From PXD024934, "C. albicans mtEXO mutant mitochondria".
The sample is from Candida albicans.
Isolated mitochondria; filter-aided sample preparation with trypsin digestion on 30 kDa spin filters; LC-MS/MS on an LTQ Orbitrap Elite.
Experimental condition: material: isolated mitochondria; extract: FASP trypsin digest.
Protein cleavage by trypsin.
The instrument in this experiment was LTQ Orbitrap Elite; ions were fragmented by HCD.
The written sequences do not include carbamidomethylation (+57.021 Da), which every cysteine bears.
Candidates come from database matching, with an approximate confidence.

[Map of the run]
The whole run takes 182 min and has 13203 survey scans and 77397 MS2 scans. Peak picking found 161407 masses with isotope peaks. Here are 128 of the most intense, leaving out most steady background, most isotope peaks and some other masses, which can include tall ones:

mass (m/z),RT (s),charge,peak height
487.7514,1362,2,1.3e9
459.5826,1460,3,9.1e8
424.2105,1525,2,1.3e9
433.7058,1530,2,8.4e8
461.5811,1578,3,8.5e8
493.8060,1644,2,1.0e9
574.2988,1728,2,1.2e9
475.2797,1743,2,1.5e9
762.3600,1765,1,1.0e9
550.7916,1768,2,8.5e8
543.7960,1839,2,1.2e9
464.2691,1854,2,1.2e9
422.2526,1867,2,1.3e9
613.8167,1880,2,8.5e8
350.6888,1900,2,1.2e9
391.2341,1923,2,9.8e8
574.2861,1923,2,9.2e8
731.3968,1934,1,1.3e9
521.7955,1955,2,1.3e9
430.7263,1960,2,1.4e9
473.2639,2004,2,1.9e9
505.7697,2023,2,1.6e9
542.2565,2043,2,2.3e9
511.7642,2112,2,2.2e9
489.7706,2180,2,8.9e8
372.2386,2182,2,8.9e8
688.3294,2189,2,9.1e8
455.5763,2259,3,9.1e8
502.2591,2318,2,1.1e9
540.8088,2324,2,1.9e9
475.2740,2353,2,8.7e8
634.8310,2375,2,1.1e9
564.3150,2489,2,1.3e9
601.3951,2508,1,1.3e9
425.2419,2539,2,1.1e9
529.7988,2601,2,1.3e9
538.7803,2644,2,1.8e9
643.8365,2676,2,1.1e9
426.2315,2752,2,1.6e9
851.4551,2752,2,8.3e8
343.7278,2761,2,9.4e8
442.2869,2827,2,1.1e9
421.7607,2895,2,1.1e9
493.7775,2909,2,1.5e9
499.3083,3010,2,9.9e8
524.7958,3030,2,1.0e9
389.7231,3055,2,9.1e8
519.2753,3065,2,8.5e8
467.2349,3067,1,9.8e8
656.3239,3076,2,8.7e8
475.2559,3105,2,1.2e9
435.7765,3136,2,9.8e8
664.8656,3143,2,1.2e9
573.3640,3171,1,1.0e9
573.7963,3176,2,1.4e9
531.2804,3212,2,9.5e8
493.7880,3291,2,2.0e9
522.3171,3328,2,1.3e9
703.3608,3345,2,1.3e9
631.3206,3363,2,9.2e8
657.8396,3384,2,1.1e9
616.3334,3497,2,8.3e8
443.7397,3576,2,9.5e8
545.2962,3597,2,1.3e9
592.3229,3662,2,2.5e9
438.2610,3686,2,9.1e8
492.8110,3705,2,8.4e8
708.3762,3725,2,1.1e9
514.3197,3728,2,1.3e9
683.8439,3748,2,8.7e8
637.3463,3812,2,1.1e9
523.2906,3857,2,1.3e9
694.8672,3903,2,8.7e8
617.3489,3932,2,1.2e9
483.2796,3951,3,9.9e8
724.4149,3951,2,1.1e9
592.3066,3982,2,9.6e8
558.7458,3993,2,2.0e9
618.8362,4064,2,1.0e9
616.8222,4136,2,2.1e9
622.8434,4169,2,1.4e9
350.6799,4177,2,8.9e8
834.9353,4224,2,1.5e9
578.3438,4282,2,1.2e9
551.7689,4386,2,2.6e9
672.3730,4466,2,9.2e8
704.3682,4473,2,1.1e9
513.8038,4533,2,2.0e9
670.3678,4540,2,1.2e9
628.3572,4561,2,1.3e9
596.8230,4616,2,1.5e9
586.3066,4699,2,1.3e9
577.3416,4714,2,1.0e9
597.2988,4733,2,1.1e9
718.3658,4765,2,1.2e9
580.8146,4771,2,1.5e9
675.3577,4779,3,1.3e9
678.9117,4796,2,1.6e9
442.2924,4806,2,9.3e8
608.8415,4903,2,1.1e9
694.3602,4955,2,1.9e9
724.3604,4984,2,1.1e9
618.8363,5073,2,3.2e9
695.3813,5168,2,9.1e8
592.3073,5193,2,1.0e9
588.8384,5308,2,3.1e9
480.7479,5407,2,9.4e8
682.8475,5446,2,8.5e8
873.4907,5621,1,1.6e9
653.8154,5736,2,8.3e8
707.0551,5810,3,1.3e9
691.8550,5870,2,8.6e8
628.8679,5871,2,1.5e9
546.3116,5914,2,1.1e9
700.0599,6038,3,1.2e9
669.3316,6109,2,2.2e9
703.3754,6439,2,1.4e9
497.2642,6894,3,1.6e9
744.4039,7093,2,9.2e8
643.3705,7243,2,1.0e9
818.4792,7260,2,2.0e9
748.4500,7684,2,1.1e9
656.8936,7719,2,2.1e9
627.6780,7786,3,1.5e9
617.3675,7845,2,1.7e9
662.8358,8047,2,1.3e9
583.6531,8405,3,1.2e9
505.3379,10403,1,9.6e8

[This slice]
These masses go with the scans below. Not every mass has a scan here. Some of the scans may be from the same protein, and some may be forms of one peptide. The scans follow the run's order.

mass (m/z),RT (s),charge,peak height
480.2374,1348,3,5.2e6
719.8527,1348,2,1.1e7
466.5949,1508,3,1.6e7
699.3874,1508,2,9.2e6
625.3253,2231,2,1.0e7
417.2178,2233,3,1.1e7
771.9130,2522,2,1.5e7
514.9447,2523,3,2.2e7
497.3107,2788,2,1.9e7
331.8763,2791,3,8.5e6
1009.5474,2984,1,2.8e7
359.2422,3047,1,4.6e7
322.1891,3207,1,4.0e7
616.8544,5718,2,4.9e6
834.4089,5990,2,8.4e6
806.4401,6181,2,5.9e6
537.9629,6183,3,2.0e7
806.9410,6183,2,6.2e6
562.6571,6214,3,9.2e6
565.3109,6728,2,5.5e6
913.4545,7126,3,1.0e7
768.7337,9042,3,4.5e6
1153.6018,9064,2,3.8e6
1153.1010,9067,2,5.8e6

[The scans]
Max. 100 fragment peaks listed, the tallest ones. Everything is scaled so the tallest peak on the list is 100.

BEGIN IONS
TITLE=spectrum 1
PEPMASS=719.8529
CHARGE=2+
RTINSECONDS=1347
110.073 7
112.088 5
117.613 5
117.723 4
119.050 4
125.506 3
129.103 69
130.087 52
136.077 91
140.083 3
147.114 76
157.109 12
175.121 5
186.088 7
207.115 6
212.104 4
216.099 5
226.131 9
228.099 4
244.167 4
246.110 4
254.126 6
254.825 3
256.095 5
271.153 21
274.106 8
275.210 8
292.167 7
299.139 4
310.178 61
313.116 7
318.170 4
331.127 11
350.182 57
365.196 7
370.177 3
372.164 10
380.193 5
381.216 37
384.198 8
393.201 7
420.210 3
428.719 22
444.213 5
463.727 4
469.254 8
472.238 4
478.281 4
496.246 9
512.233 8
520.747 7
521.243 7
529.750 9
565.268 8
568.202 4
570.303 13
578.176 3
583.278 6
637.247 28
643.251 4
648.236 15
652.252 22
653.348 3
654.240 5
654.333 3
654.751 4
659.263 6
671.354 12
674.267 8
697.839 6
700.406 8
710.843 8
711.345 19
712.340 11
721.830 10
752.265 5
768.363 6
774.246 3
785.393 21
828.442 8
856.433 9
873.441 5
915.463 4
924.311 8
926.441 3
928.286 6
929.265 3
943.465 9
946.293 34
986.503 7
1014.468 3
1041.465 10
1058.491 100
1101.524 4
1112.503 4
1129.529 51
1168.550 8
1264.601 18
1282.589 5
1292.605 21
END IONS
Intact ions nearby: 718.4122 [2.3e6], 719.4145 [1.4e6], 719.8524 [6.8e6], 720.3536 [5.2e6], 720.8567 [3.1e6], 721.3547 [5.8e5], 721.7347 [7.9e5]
Candidate sequences:
1) RNPTTTNASDAYK [confident]
From: Pet127p (PET127, A0A1D8PF16)
Labelled peaks: 112.088: imm. R-17 | 129.103: y1-18 | 130.087: y1-17 | 136.077: imm. Y | 147.114: y1 | 186.088: int(NA) | 212.104: int(NP) | 216.099: int(TN) | 254.126: b2-17 | 256.095: int(ASD-18) | 271.153: b2 | 274.106: int(ASD) | 292.167: y2-18 | 310.178: y2 | 381.216: y3 | 384.198: b7-18^2+ | 393.201: b7^2+ | 420.210: b8-17^2+ | 428.719: b8^2+ | 463.727: b9-17^2+ | 469.254: b4 | 472.238: b9^2+ | 496.246: y4 | 520.747: b10-18^2+ | 529.750: b10^2+ | 565.268: b11^2+ | 570.303: b5 | 583.278: y5 | 671.354: b6 | 710.843: precursor-18^2+ | 711.345: precursor-17^2+ | 768.363: y7 | 785.393: b7 | 828.442: a8 | 856.433: b8 | 915.463: a9 | 926.441: b9-17 | 943.465: b9 | 1041.465: b10-17 | 1058.491: b10 | 1112.503: b11-17 | 1129.529: b11 | 1168.550: y11 | 1264.601: a12 | 1282.589: y12 | 1292.605: b12

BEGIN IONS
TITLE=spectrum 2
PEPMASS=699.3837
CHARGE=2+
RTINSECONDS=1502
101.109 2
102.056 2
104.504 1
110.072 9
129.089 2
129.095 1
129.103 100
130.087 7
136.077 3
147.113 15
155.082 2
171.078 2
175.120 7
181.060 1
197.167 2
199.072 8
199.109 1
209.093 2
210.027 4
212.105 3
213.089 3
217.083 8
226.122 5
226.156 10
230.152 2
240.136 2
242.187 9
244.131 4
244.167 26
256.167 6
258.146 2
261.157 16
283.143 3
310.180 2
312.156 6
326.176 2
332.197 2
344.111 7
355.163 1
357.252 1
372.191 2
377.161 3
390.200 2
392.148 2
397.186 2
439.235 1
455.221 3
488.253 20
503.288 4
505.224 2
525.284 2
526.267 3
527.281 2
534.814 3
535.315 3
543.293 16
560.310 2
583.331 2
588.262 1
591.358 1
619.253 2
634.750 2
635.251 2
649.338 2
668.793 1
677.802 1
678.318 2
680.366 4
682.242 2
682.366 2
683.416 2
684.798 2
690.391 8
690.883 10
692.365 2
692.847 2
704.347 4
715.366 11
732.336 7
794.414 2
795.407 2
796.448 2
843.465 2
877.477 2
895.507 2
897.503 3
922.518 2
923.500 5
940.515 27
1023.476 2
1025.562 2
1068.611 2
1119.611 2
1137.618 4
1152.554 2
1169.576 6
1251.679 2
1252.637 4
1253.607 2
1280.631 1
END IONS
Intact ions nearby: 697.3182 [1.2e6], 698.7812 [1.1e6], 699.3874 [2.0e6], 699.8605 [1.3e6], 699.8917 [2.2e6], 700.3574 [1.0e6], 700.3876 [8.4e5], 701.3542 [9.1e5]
Candidate sequences:
1) ESLKPKPDIENK [fairly confident]
From: Pet127p (PET127, A0A1D8PF16)
Labelled peaks: 101.109: imm. K | 102.056: a1 | 129.103: y1-18 | 130.087: y1-17 | 147.113: y1 | 199.072: b2-18 | 217.083: b2 | 244.131: y2-17 | 261.157: y2 | 312.156: b3-18 | 326.176: int(PDI) | 372.191: y3-18 | 390.200: y3 | 503.288: y4 | 534.814: y9^2+ | 535.315: y9^2+ isotope | 560.310: b10-18^2+ | 591.358: y10^2+ | 680.366: int(PKPDIE) | 683.416: b6 | 690.391: precursor-18^2+ | 690.883: precursor-17^2+ | 715.366: y6 | 843.465: y7 | 877.477: b8-18 | 922.518: y8-18 | 923.500: y8-17 | 940.515: y8 | 1068.611: y9 | 1119.611: b10-18 | 1137.618: b10 | 1251.679: b11

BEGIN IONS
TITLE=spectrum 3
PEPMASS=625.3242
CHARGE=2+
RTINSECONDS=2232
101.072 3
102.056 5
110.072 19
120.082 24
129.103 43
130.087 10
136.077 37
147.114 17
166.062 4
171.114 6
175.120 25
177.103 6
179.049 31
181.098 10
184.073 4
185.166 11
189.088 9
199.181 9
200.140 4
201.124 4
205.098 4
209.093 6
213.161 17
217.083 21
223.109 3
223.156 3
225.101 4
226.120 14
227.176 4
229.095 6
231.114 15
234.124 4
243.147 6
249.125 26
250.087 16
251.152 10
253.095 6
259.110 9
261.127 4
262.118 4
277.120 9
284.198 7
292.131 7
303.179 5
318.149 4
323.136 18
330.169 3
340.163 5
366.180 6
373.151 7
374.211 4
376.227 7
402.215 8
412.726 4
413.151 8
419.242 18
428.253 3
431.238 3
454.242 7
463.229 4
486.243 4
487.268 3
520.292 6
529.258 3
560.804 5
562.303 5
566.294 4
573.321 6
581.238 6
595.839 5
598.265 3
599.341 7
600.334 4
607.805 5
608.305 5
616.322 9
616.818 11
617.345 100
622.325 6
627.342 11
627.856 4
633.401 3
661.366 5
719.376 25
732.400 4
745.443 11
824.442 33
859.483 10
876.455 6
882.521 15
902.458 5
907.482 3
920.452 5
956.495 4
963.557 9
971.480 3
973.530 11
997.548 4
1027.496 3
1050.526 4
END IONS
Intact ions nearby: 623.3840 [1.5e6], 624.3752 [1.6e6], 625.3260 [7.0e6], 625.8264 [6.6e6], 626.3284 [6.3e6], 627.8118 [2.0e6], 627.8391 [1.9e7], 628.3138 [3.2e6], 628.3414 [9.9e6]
Candidate sequences:
1) EFNNKPTPFR [confident]
From: Pet127p (PET127, A0A1D8PF16)
Labelled peaks: 102.056: a1 | 120.082: imm. F | 175.120: y1 | 249.125: a2 | 259.110: b2-18 | 277.120: b2 | 373.151: b3-18 | 402.215: y3-17 | 419.242: y3 | 454.242: int(NNKP) | 487.268: y8^2+ | 520.292: y4 | 529.258: b9-18^2+ | 560.804: y9^2+ | 599.341: y5-18 | 616.322: precursor-18^2+ | 616.818: precursor-17^2+ | 617.345: y5 | 745.443: y6 | 859.483: y7 | 956.495: y8-17 | 973.530: y8
Probably co-isolated: SELSNPPAYGSK/2 at m/z 625.31, with 147.114: y1 | 217.083: b2 | 330.169: b3 | 622.325: y6 | 719.376: y7 | 920.452: y9

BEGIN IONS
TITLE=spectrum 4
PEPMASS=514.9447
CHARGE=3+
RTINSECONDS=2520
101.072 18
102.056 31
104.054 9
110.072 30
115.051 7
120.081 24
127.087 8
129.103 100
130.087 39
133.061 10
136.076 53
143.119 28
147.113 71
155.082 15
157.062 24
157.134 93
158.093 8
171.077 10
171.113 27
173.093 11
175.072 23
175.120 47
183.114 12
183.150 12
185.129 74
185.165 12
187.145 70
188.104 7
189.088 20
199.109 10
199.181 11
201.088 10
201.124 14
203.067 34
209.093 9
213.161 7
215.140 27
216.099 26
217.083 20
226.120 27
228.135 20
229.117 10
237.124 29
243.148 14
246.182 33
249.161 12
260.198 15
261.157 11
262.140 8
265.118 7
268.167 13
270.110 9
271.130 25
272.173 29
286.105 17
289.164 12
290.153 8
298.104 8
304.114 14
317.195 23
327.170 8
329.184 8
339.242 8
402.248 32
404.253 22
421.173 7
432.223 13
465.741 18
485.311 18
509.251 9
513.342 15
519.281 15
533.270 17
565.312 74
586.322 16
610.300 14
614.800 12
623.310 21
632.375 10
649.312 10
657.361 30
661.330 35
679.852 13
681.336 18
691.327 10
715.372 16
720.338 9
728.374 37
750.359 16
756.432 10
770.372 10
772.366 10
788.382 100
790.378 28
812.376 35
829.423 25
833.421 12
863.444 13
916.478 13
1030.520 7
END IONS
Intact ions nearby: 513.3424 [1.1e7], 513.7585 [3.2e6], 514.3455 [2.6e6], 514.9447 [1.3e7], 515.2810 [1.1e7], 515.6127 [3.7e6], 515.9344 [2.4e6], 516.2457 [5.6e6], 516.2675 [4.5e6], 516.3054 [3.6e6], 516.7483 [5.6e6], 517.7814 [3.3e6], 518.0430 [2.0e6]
Candidate sequences:
1) IALNTNKPGDDGSLK [confident]
From: Pet127p (PET127, A0A1D8PF16)
Labelled peaks: 129.103: y1-18 | 130.087: y1-17 | 147.113: y1 | 157.134: a2 | 185.129: b2 | 260.198: y2 | 270.110: int(PGD) | 329.184: int(LNT) | 404.253: y4 | 519.281: y5 | 614.800: y12-17^2+ | 623.310: y12^2+ | 679.852: y13^2+ | 691.327: y7 | 715.372: y14^2+ | 770.372: y8-18 | 788.382: y8 | 916.478: y9 | 1030.520: y10

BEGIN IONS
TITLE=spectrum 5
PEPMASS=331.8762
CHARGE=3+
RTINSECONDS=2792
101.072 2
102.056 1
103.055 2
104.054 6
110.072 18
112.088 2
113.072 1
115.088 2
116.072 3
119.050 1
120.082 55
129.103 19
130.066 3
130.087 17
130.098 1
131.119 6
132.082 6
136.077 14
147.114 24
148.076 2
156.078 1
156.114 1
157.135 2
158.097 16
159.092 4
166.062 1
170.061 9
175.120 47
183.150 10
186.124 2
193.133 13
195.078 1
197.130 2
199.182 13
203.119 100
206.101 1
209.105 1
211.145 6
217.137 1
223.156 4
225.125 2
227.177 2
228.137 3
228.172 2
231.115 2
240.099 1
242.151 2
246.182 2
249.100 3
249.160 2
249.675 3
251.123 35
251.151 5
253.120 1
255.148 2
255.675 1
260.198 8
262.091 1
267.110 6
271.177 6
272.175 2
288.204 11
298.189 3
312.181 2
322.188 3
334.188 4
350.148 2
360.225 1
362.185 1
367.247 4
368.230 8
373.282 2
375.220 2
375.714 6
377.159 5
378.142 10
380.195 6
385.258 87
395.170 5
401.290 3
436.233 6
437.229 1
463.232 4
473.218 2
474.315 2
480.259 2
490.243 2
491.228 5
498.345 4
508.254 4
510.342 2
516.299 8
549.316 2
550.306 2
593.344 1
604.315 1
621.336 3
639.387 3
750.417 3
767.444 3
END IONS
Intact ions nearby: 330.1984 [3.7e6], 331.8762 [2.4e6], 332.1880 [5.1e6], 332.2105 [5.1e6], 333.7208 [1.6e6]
Candidate sequences:
1) LLQEHILK [fairly confident]
From: Pet127p (PET127, A0A1D8PF16)
Labelled peaks: 101.072: imm. Q | 102.056: imm. E | 110.072: imm. H | 129.103: y1-18 | 130.087: y1-17 | 147.114: y1 | 199.182: a2 | 227.177: b2 | 255.675: y4^2+ | 260.198: y2 | 373.282: y3 | 375.220: y6-18^2+ | 375.714: y6-17^2+ | 510.342: y4 | 593.344: a5 | 604.315: b5-17 | 621.336: b5 | 639.387: y5 | 750.417: y6-17 | 767.444: y6

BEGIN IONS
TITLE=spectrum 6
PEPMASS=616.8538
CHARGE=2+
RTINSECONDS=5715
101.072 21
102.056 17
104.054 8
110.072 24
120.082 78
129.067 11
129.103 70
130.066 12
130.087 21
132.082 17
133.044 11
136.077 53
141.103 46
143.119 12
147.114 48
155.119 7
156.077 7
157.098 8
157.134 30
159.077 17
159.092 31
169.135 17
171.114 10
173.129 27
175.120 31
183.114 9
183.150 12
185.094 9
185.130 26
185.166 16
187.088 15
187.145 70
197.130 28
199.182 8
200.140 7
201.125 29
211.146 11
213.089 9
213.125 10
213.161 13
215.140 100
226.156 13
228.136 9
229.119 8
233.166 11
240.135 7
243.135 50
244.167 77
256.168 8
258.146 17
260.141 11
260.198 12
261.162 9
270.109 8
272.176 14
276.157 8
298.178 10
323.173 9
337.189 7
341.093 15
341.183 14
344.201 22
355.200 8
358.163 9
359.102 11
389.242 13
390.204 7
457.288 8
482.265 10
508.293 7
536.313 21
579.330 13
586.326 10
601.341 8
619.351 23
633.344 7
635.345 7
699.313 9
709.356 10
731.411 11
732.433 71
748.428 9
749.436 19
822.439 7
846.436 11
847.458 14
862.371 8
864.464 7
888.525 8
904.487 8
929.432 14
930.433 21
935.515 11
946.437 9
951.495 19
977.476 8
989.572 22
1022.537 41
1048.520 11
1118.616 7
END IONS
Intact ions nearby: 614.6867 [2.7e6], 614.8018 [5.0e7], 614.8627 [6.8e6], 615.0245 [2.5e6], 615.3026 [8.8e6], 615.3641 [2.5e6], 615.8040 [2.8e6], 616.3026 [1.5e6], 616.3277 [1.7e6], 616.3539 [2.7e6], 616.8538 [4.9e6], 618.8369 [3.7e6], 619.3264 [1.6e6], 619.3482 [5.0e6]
Candidate sequences:
1) IETGVPVFLEK at M+1 [fairly confident]
Labelled peaks: 102.056: imm. E | 120.082: imm. F | 129.103: y1-18 | 130.087: y1-17 | 147.114: y1 | 215.140: a2 | 243.135: b2 | 258.146: y2-18 | 276.157: y2 | 344.201: int(PVF) | 355.200: int(TGVP) | 389.242: y3 | 390.204: int(FLE) | 482.265: b5-18 | 536.313: y4 | 586.326: int(PVFLE) | 732.433: y6 | 888.525: y8 | 989.572: y9 | 1118.616: y10

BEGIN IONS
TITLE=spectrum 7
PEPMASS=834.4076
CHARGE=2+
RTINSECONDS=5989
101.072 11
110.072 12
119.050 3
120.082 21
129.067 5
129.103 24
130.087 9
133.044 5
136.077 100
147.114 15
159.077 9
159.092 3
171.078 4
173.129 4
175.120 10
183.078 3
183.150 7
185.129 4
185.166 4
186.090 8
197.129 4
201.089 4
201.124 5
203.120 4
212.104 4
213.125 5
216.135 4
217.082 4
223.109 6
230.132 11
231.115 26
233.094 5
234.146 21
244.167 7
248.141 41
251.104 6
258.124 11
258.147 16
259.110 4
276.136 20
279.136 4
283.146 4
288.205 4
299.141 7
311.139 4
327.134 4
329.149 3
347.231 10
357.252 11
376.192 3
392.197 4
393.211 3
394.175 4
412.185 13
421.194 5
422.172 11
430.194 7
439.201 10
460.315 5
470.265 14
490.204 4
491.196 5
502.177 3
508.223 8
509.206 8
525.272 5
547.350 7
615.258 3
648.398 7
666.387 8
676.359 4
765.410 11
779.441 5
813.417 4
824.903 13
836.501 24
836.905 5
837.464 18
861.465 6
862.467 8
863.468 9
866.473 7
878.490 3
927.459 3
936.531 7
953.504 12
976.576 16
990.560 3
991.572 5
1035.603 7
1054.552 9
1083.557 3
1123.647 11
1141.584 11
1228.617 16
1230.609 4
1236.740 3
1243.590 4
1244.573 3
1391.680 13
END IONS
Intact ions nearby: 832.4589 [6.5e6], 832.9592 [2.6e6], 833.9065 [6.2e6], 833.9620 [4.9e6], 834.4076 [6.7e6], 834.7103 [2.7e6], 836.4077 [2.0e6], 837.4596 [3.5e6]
Candidate sequences:
1) QFYSSTSSMTSLLSK at M+1 [confident]
From: Pet127p (PET127, A0A1D8PF16)
Labelled peaks: 101.072: a1 | 120.082: imm. F | 129.103: y1-18 | 130.087: y1-17 | 136.077: imm. Y | 147.114: y1 | 173.129: int(SL-28) | 201.124: int(SL) | 216.135: y2-18 | 223.109: int(YS-28) | 233.094: int(YS-18) | 234.146: y2 | 248.141: a2 | 251.104: int(YS) | 258.124: b2-18 | 259.110: b2-17 | 276.136: b2 | 283.146: int(FY-28) | 311.139: int(FY) | 347.231: y3 | 421.194: b3-18 | 422.172: b3-17 | 439.201: b3 | 460.315: y4 | 508.223: b4-18 | 509.206: b4-17 | 547.350: y5 | 648.398: y6 | 779.441: y7 | 824.903: precursor-18^2+ | 866.473: y8 | 953.504: y9 | 1054.552: y10 | 1141.584: y11 | 1228.617: y12 | 1391.680: y13

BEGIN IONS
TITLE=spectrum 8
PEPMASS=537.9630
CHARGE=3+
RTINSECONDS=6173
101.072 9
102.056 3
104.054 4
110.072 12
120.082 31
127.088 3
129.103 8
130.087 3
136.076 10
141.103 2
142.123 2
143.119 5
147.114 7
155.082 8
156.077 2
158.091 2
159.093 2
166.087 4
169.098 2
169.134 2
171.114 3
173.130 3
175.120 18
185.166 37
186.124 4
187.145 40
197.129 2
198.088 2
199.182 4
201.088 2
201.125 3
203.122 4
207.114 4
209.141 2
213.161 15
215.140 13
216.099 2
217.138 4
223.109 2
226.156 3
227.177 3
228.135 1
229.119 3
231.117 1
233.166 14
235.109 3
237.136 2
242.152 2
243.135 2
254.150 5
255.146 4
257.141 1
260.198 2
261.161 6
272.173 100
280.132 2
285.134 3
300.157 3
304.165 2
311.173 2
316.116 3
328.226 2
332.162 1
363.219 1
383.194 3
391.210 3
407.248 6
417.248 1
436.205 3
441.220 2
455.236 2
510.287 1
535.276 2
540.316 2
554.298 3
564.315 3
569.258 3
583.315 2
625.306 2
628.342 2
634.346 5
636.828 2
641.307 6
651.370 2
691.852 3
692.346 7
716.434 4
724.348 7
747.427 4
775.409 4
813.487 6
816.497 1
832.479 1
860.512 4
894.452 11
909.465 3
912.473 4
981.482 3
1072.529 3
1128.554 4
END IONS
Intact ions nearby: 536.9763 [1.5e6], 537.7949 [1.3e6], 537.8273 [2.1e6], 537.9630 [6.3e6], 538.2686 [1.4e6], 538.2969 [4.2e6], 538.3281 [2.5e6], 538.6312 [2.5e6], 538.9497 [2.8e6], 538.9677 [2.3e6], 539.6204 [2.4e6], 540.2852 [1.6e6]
Candidate sequences:
1) VLFSPGVHFLQDPR [confident]
From: Pet127p (PET127, A0A1D8PF16)
Labelled peaks: 101.072: imm. Q | 110.072: imm. H | 120.082: imm. F | 127.088: int(PG-28) | 155.082: int(PG) | 158.091: y1-17 | 175.120: y1 | 185.166: a2 | 207.114: int(FS-28) | 209.141: int(VH-28) | 213.161: b2 | 233.166: int(LF-28) | 235.109: int(FS) | 237.136: int(VH) | 242.152: int(LQ) | 254.150: int(PGV) | 255.146: y2-17 | 257.141: int(HF-28) | 261.161: int(LF) | 272.173: y2 | 285.134: int(HF) | 332.162: int(FSP) | 391.210: int(PGVH) | 583.315: y10^2+ | 628.342: y5 | 691.852: y12-17^2+ | 775.409: y6 | 912.473: y7

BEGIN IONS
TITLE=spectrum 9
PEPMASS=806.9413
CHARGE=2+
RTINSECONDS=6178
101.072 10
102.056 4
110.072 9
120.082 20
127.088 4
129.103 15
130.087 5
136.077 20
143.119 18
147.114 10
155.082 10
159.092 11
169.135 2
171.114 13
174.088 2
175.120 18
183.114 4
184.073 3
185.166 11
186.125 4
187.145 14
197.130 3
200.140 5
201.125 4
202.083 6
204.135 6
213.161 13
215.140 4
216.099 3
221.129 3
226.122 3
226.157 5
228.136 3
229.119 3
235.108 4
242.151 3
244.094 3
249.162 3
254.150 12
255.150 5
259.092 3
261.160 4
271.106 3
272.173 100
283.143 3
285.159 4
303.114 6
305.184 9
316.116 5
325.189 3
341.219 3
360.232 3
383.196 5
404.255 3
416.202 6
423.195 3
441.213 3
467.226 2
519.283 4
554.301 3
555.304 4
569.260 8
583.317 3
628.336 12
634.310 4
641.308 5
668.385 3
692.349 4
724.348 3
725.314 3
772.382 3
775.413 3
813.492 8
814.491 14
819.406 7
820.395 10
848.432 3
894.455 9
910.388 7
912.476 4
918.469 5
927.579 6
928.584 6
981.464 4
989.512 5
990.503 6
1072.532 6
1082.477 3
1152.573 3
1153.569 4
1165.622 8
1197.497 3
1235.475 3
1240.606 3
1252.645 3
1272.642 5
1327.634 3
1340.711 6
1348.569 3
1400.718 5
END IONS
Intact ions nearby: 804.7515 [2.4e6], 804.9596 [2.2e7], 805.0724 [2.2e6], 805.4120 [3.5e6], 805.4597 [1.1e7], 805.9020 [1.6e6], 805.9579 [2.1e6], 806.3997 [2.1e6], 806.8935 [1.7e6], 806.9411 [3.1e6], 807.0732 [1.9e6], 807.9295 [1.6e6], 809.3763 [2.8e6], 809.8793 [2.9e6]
Candidate sequences:
1) VLFSPGVHFLQDPR at M+1 [confident]
From: Pet127p (PET127, A0A1D8PF16)
Labelled peaks: 101.072: imm. Q | 110.072: imm. H | 120.082: imm. F | 175.120: y1 | 185.166: a2 | 213.161: b2 | 254.150: int(PGV) | 255.150: y2-17 | 272.173: y2 | 360.232: b3 | 583.317: y10^2+ | 628.336: y5 | 775.413: y6 | 894.455: y7-18 | 912.476: y7 | 1165.622: y10 | 1252.645: y11 | 1340.711: b12

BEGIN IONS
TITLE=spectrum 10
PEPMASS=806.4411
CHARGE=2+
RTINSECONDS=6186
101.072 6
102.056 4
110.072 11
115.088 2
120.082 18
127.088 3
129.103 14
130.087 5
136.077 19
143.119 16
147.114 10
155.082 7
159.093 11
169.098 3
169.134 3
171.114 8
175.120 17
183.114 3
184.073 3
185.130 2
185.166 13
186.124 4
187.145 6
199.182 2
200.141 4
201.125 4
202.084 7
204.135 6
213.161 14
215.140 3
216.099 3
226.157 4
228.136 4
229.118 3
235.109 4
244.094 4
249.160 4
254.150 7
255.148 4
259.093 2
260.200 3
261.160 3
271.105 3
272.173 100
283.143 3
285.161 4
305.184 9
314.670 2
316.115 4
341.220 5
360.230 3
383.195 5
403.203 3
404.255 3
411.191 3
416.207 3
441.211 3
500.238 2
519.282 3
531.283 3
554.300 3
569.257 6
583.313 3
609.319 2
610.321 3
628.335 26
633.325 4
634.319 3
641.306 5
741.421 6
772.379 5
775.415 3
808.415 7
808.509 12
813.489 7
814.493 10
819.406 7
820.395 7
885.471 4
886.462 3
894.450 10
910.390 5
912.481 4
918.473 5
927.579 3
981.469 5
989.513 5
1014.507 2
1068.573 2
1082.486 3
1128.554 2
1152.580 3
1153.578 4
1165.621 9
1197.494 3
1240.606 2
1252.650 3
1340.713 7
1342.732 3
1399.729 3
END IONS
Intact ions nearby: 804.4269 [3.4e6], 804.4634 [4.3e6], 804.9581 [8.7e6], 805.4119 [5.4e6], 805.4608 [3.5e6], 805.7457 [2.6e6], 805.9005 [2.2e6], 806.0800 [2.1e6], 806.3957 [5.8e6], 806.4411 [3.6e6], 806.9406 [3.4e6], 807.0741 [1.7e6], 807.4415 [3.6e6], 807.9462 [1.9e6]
The same neutral mass as scan 8, in a different charge state and at about the same time. Recurring here: scan 8's b2, y1, y2, y6, y7 and y10^2+.
Candidate sequences:
1) VLFSPGVHFLQDPR [confident]
From: Pet127p (PET127, A0A1D8PF16)
Labelled peaks: 101.072: imm. Q | 110.072: imm. H | 120.082: imm. F | 175.120: y1 | 185.166: a2 | 213.161: b2 | 254.150: int(PGV) | 255.148: y2-17 | 272.173: y2 | 360.230: b3 | 583.313: y10^2+ | 775.415: y6 | 912.481: y7 | 1068.573: y9 | 1165.621: y10 | 1252.650: y11 | 1340.713: b12 | 1399.729: y12
Probably co-isolated: ALTHWYIETNENSILPPSEAK/3 at m/z 805.08, with 147.114: y1 | 185.130: b2 | 531.283: y5 | 609.319: b5 | 628.335: y6 | 741.421: y7 | 772.379: b6 | 885.471: b7 | 1014.507: b8

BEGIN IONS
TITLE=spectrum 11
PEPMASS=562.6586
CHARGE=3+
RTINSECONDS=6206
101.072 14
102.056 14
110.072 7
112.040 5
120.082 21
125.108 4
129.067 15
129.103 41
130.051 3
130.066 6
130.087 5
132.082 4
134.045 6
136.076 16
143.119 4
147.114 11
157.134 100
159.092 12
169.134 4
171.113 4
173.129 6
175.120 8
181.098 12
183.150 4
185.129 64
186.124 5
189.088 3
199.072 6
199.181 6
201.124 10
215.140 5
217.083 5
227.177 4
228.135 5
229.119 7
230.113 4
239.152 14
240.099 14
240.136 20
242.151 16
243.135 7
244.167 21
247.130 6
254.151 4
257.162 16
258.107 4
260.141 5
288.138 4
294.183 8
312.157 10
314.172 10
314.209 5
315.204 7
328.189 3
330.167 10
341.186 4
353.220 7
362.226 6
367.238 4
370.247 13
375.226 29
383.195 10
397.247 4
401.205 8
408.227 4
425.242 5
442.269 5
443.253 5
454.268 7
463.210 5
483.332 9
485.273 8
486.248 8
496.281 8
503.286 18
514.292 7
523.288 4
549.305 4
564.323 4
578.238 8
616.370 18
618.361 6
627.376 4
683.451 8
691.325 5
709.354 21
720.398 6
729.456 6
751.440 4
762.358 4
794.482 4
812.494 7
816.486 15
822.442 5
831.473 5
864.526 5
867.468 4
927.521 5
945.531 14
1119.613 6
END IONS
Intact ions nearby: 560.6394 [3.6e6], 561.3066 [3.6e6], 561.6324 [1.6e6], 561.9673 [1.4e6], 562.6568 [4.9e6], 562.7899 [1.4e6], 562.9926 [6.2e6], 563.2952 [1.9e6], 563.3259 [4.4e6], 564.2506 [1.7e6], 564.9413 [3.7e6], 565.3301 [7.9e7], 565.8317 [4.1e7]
Candidate sequences:
1) LPDKLPSLIGETQFK [fairly confident]
From: Pet127p (PET127, A0A1D8PF16)
Labelled peaks: 101.072: imm. Q | 102.056: imm. E | 120.082: imm. F | 129.103: y1-18 | 130.087: y1-17 | 147.114: y1 | 183.150: a2 | 294.183: y2 | 454.268: b4 | 523.288: y4 | 709.354: y6 | 751.440: b7 | 822.442: y7 | 864.526: b8 | 1119.613: y10

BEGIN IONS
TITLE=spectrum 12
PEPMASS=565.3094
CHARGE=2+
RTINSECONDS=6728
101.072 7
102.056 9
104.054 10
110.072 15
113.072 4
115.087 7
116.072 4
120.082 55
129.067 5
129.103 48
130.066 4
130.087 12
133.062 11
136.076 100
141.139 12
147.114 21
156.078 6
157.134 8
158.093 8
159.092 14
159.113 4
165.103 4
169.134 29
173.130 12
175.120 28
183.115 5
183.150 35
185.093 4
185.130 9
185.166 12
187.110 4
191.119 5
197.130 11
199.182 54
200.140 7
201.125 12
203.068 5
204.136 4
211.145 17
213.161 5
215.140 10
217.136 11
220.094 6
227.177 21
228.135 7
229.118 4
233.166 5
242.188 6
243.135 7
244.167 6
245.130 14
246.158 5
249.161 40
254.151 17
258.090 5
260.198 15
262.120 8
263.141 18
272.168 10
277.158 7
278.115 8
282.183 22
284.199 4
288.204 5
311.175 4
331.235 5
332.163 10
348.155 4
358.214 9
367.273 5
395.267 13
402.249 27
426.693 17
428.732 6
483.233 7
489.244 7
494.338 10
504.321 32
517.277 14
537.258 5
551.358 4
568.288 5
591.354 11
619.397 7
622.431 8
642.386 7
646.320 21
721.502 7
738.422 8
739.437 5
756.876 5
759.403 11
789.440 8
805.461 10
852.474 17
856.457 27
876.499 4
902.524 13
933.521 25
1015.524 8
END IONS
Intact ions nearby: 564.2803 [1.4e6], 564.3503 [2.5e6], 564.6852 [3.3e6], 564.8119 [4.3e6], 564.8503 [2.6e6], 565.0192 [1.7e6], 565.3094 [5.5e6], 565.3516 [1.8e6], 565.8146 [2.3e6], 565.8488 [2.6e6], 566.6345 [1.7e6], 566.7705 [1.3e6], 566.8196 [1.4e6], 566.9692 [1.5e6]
Candidate sequences:
1) IYNFSPFLK at M+1 [fairly confident]
From: Pet127p (PET127, A0A1D8PF16)
Labelled peaks: 120.082: imm. F | 129.103: y1-18 | 130.087: y1-17 | 136.076: imm. Y | 147.114: y1 | 242.188: y2-18 | 249.161: a2 | 260.198: y2 | 277.158: b2 | 332.163: int(FSP) | 358.214: int(PFL) | 504.321: y4 | 591.354: y5 | 738.422: y6 | 852.474: y7 | 1015.524: y8

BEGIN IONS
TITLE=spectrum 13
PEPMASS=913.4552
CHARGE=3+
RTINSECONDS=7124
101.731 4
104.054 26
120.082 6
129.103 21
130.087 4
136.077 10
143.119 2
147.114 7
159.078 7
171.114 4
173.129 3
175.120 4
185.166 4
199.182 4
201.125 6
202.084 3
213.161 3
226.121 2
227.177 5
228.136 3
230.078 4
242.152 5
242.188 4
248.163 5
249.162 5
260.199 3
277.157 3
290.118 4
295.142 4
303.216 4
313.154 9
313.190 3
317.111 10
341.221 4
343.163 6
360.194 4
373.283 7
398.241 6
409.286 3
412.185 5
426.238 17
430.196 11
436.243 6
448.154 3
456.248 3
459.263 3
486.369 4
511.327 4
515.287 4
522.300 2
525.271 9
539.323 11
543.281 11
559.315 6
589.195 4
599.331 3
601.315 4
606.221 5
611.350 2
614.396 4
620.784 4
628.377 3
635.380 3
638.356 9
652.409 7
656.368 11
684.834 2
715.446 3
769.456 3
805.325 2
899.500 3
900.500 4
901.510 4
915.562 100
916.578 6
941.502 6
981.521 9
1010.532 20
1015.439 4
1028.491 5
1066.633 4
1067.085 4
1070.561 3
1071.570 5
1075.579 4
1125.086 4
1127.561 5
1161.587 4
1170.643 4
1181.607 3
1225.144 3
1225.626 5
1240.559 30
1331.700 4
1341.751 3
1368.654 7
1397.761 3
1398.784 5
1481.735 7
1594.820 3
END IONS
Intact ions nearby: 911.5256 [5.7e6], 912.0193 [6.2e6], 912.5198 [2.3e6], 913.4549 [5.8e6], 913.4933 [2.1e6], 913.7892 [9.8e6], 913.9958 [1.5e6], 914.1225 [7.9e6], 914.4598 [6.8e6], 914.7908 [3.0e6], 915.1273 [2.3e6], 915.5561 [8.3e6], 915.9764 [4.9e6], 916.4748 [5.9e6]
Candidate sequences:
1) TGMSNDLPTNLILKPQGEFMDSTTK [confident]
From: Pet127p (PET127, A0A1D8PF16)
Labelled peaks: 104.054: imm. M | 120.082: imm. F | 129.103: y1-18 | 130.087: y1-17 | 147.114: y1 | 159.078: b2 | 248.163: y2 | 290.118: b3 | 295.142: int(PTN-18) | 313.154: int(PTN) | 317.111: int(SND) | 341.221: int(NLI) | 343.163: int(NDL) | 412.185: int(PQGE) | 426.238: int(LPTN) | 430.196: int(SNDL) | 436.243: y4 | 448.154: int(MSND) | 539.323: int(PTNLI) | 589.195: b6-17 | 606.221: b6 | 620.784: y11^2+ | 652.409: int(PTNLIL) | 684.834: y12^2+ | 1010.532: y18^2+ | 1015.439: y9 | 1067.085: y19^2+ | 1181.607: y21^2+ | 1240.559: y11 | 1368.654: y12 | 1481.735: y13 | 1594.820: y14

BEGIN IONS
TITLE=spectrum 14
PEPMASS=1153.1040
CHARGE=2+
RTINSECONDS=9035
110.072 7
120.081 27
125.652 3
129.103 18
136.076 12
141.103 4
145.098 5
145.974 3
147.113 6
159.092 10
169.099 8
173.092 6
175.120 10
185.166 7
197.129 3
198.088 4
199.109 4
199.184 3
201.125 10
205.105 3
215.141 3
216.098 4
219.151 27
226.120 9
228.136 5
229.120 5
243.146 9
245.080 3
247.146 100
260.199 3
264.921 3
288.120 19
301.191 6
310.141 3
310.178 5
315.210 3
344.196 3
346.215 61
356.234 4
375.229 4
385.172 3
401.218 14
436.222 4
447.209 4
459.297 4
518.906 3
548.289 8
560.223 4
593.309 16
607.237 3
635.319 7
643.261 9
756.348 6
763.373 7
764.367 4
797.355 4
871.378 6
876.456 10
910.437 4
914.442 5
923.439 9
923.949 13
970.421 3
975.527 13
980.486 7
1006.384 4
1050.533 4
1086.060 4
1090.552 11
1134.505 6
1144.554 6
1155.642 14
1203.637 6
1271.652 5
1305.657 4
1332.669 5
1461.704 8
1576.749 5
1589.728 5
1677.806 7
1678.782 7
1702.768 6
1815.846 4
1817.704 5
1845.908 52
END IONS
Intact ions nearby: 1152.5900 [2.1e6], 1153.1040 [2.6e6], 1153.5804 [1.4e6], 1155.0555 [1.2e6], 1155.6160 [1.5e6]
Candidate sequences:
1) VFVIPATDEEIDVLQSFPER at M+1 [confident]
From: Pet127p (PET127, A0A1D8PF16)
Labelled peaks: 120.081: imm. F | 141.103: int(PA-28) | 145.098: int(AT-28) | 169.099: int(PA) | 173.092: int(AT) | 175.120: y1 | 198.088: int(QS-18) | 201.125: int(ID-28) | 216.098: int(QS) | 219.151: a2 | 229.120: int(ID) | 247.146: b2 | 288.120: int(ATD) | 346.215: b3 | 385.172: int(PATD) | 401.218: y3 | 459.297: b4 | 548.289: y4 | 593.309: y10-18^2+ | 635.319: y5 | 643.261: int(PATDEE) | 763.373: y6 | 876.456: y7 | 914.442: y16-18^2+ | 923.439: y16^2+ | 923.949: y16^2+ isotope | 975.527: y8 | 1090.552: y9 | 1203.637: y10 | 1332.669: y11 | 1461.704: y12 | 1576.749: y13 | 1677.806: y14 | 1845.908: y16

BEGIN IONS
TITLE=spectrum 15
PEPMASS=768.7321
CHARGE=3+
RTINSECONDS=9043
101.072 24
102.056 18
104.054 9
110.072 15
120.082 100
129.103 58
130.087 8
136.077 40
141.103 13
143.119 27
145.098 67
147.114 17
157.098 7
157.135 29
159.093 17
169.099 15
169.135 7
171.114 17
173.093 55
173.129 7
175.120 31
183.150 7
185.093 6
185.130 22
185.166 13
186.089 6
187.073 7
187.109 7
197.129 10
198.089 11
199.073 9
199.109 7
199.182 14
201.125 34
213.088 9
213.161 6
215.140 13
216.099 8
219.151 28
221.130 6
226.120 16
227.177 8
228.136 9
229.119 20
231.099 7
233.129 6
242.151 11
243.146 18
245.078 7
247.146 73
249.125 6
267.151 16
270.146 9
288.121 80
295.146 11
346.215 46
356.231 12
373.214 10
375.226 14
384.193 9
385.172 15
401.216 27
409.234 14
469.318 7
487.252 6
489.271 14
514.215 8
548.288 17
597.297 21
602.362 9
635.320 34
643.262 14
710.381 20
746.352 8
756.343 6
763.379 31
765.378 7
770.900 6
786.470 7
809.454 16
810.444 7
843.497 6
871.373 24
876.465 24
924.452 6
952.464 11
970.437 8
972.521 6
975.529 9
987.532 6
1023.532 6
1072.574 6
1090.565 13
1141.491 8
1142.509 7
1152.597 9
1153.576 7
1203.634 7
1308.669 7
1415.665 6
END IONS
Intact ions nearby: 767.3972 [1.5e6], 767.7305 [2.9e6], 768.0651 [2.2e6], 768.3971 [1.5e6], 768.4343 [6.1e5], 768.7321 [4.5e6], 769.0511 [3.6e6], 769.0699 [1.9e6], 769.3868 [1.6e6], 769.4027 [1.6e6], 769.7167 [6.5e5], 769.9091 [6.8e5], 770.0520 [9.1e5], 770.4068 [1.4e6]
Candidate sequences:
1) VFVIPATDEEIDVLQSFPER [confident]
From: Pet127p (PET127, A0A1D8PF16)
Labelled peaks: 101.072: imm. Q | 102.056: imm. E | 120.082: imm. F | 175.120: y1 | 219.151: a2 | 247.146: b2 | 270.146: int(PAT) | 288.121: int(ATD) | 346.215: b3 | 384.193: y3-17 | 385.172: int(PATD) | 401.216: y3 | 514.215: int(PATDE) | 548.288: y4 | 635.320: y5 | 643.262: int(PATDEE) | 746.352: y6-17 | 763.379: y6 | 876.465: y7 | 975.529: y8 | 1090.565: y9 | 1152.597: precursor^2+

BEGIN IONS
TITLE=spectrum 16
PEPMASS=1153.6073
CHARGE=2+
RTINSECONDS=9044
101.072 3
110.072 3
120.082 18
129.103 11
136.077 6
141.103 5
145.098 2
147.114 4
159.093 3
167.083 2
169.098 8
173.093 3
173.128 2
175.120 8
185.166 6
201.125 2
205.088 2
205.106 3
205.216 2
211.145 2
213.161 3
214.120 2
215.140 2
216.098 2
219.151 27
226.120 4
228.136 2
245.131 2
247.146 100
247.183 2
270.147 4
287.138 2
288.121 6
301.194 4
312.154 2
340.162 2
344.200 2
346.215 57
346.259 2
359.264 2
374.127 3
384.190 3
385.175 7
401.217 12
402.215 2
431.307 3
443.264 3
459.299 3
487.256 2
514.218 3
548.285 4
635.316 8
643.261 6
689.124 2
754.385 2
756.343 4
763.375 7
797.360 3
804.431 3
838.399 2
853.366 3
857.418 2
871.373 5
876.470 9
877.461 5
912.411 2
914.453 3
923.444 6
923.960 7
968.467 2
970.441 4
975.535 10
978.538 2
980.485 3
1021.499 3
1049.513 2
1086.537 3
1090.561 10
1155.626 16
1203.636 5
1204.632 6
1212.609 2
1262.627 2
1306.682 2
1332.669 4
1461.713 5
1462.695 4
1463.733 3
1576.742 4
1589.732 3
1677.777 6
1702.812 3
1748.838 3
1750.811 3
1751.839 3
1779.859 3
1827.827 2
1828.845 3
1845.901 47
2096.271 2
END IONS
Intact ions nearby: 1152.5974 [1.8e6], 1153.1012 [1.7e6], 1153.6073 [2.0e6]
Candidate sequences:
1) VFVIPATDEEIDVLQSFPER at M+2 [confident]
From: Pet127p (PET127, A0A1D8PF16)
Labelled peaks: 101.072: imm. Q | 120.082: imm. F | 141.103: int(PA-28) | 145.098: int(AT-28) | 169.098: int(PA) | 173.093: int(AT) | 175.120: y1 | 185.166: int(VI-28) | 211.145: int(IP) | 213.161: int(VI) | 216.098: int(QS) | 219.151: a2 | 245.131: int(FP) | 247.146: b2 | 270.147: int(PAT) | 287.138: y2-17 | 288.121: int(ATD) | 346.215: b3 | 384.190: y3-17 | 385.175: int(PATD) | 401.217: y3 | 431.307: a4 | 459.299: b4 | 514.218: int(PATDE) | 548.285: y4 | 635.316: y5 | 643.261: int(PATDEE) | 763.375: y6 | 876.470: y7 | 914.453: y16-18^2+ | 923.444: y16^2+ | 975.535: y8 | 1090.561: y9 | 1203.636: y10 | 1204.632: y10 isotope | 1332.669: y11 | 1461.713: y12 | 1576.742: y13 | 1677.777: y14 | 1748.838: y15 | 1828.845: y16-17 | 1845.901: y16

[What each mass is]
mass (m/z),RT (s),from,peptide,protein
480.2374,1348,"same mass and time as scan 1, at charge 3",RNPTTTNASDAYK,PET127
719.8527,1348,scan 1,RNPTTTNASDAYK,PET127
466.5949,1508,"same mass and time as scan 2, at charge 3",ESLKPKPDIENK,PET127
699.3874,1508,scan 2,ESLKPKPDIENK,PET127
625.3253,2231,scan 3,EFNNKPTPFR,PET127
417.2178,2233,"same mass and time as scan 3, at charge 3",EFNNKPTPFR,PET127
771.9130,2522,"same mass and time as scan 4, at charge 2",IALNTNKPGDDGSLK,PET127
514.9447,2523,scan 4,IALNTNKPGDDGSLK,PET127
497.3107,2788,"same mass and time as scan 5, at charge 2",LLQEHILK,PET127
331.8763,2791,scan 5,LLQEHILK,PET127
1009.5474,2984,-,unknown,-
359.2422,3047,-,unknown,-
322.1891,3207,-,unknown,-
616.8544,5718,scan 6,IETGVPVFLEK at M+1,-
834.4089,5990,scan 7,QFYSSTSSMTSLLSK at M+1,PET127
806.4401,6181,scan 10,VLFSPGVHFLQDPR,PET127
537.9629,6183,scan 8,VLFSPGVHFLQDPR,PET127
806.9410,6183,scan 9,VLFSPGVHFLQDPR at M+1,PET127
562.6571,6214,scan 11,LPDKLPSLIGETQFK,PET127
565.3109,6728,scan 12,IYNFSPFLK at M+1,PET127
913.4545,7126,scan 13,TGMSNDLPTNLILKPQGEFMDSTTK,PET127
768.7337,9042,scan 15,VFVIPATDEEIDVLQSFPER,PET127
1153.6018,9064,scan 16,VFVIPATDEEIDVLQSFPER at M+2,PET127
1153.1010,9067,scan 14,VFVIPATDEEIDVLQSFPER at M+1,PET127

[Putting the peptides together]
- Scans 1, 2, 3, 4, 5, 7, 8, 9, 10, 11, 12, 13, 14, 15 and 16: 11 peptides of Pet127p (PET127, A0A1D8PF16). These scans cover residues 22-33, 46-60, 82-94, 184-197, 200-208, 243-257, 279-303, 498-512, 521-528, 533-542 and 556-575 of its 705 residues.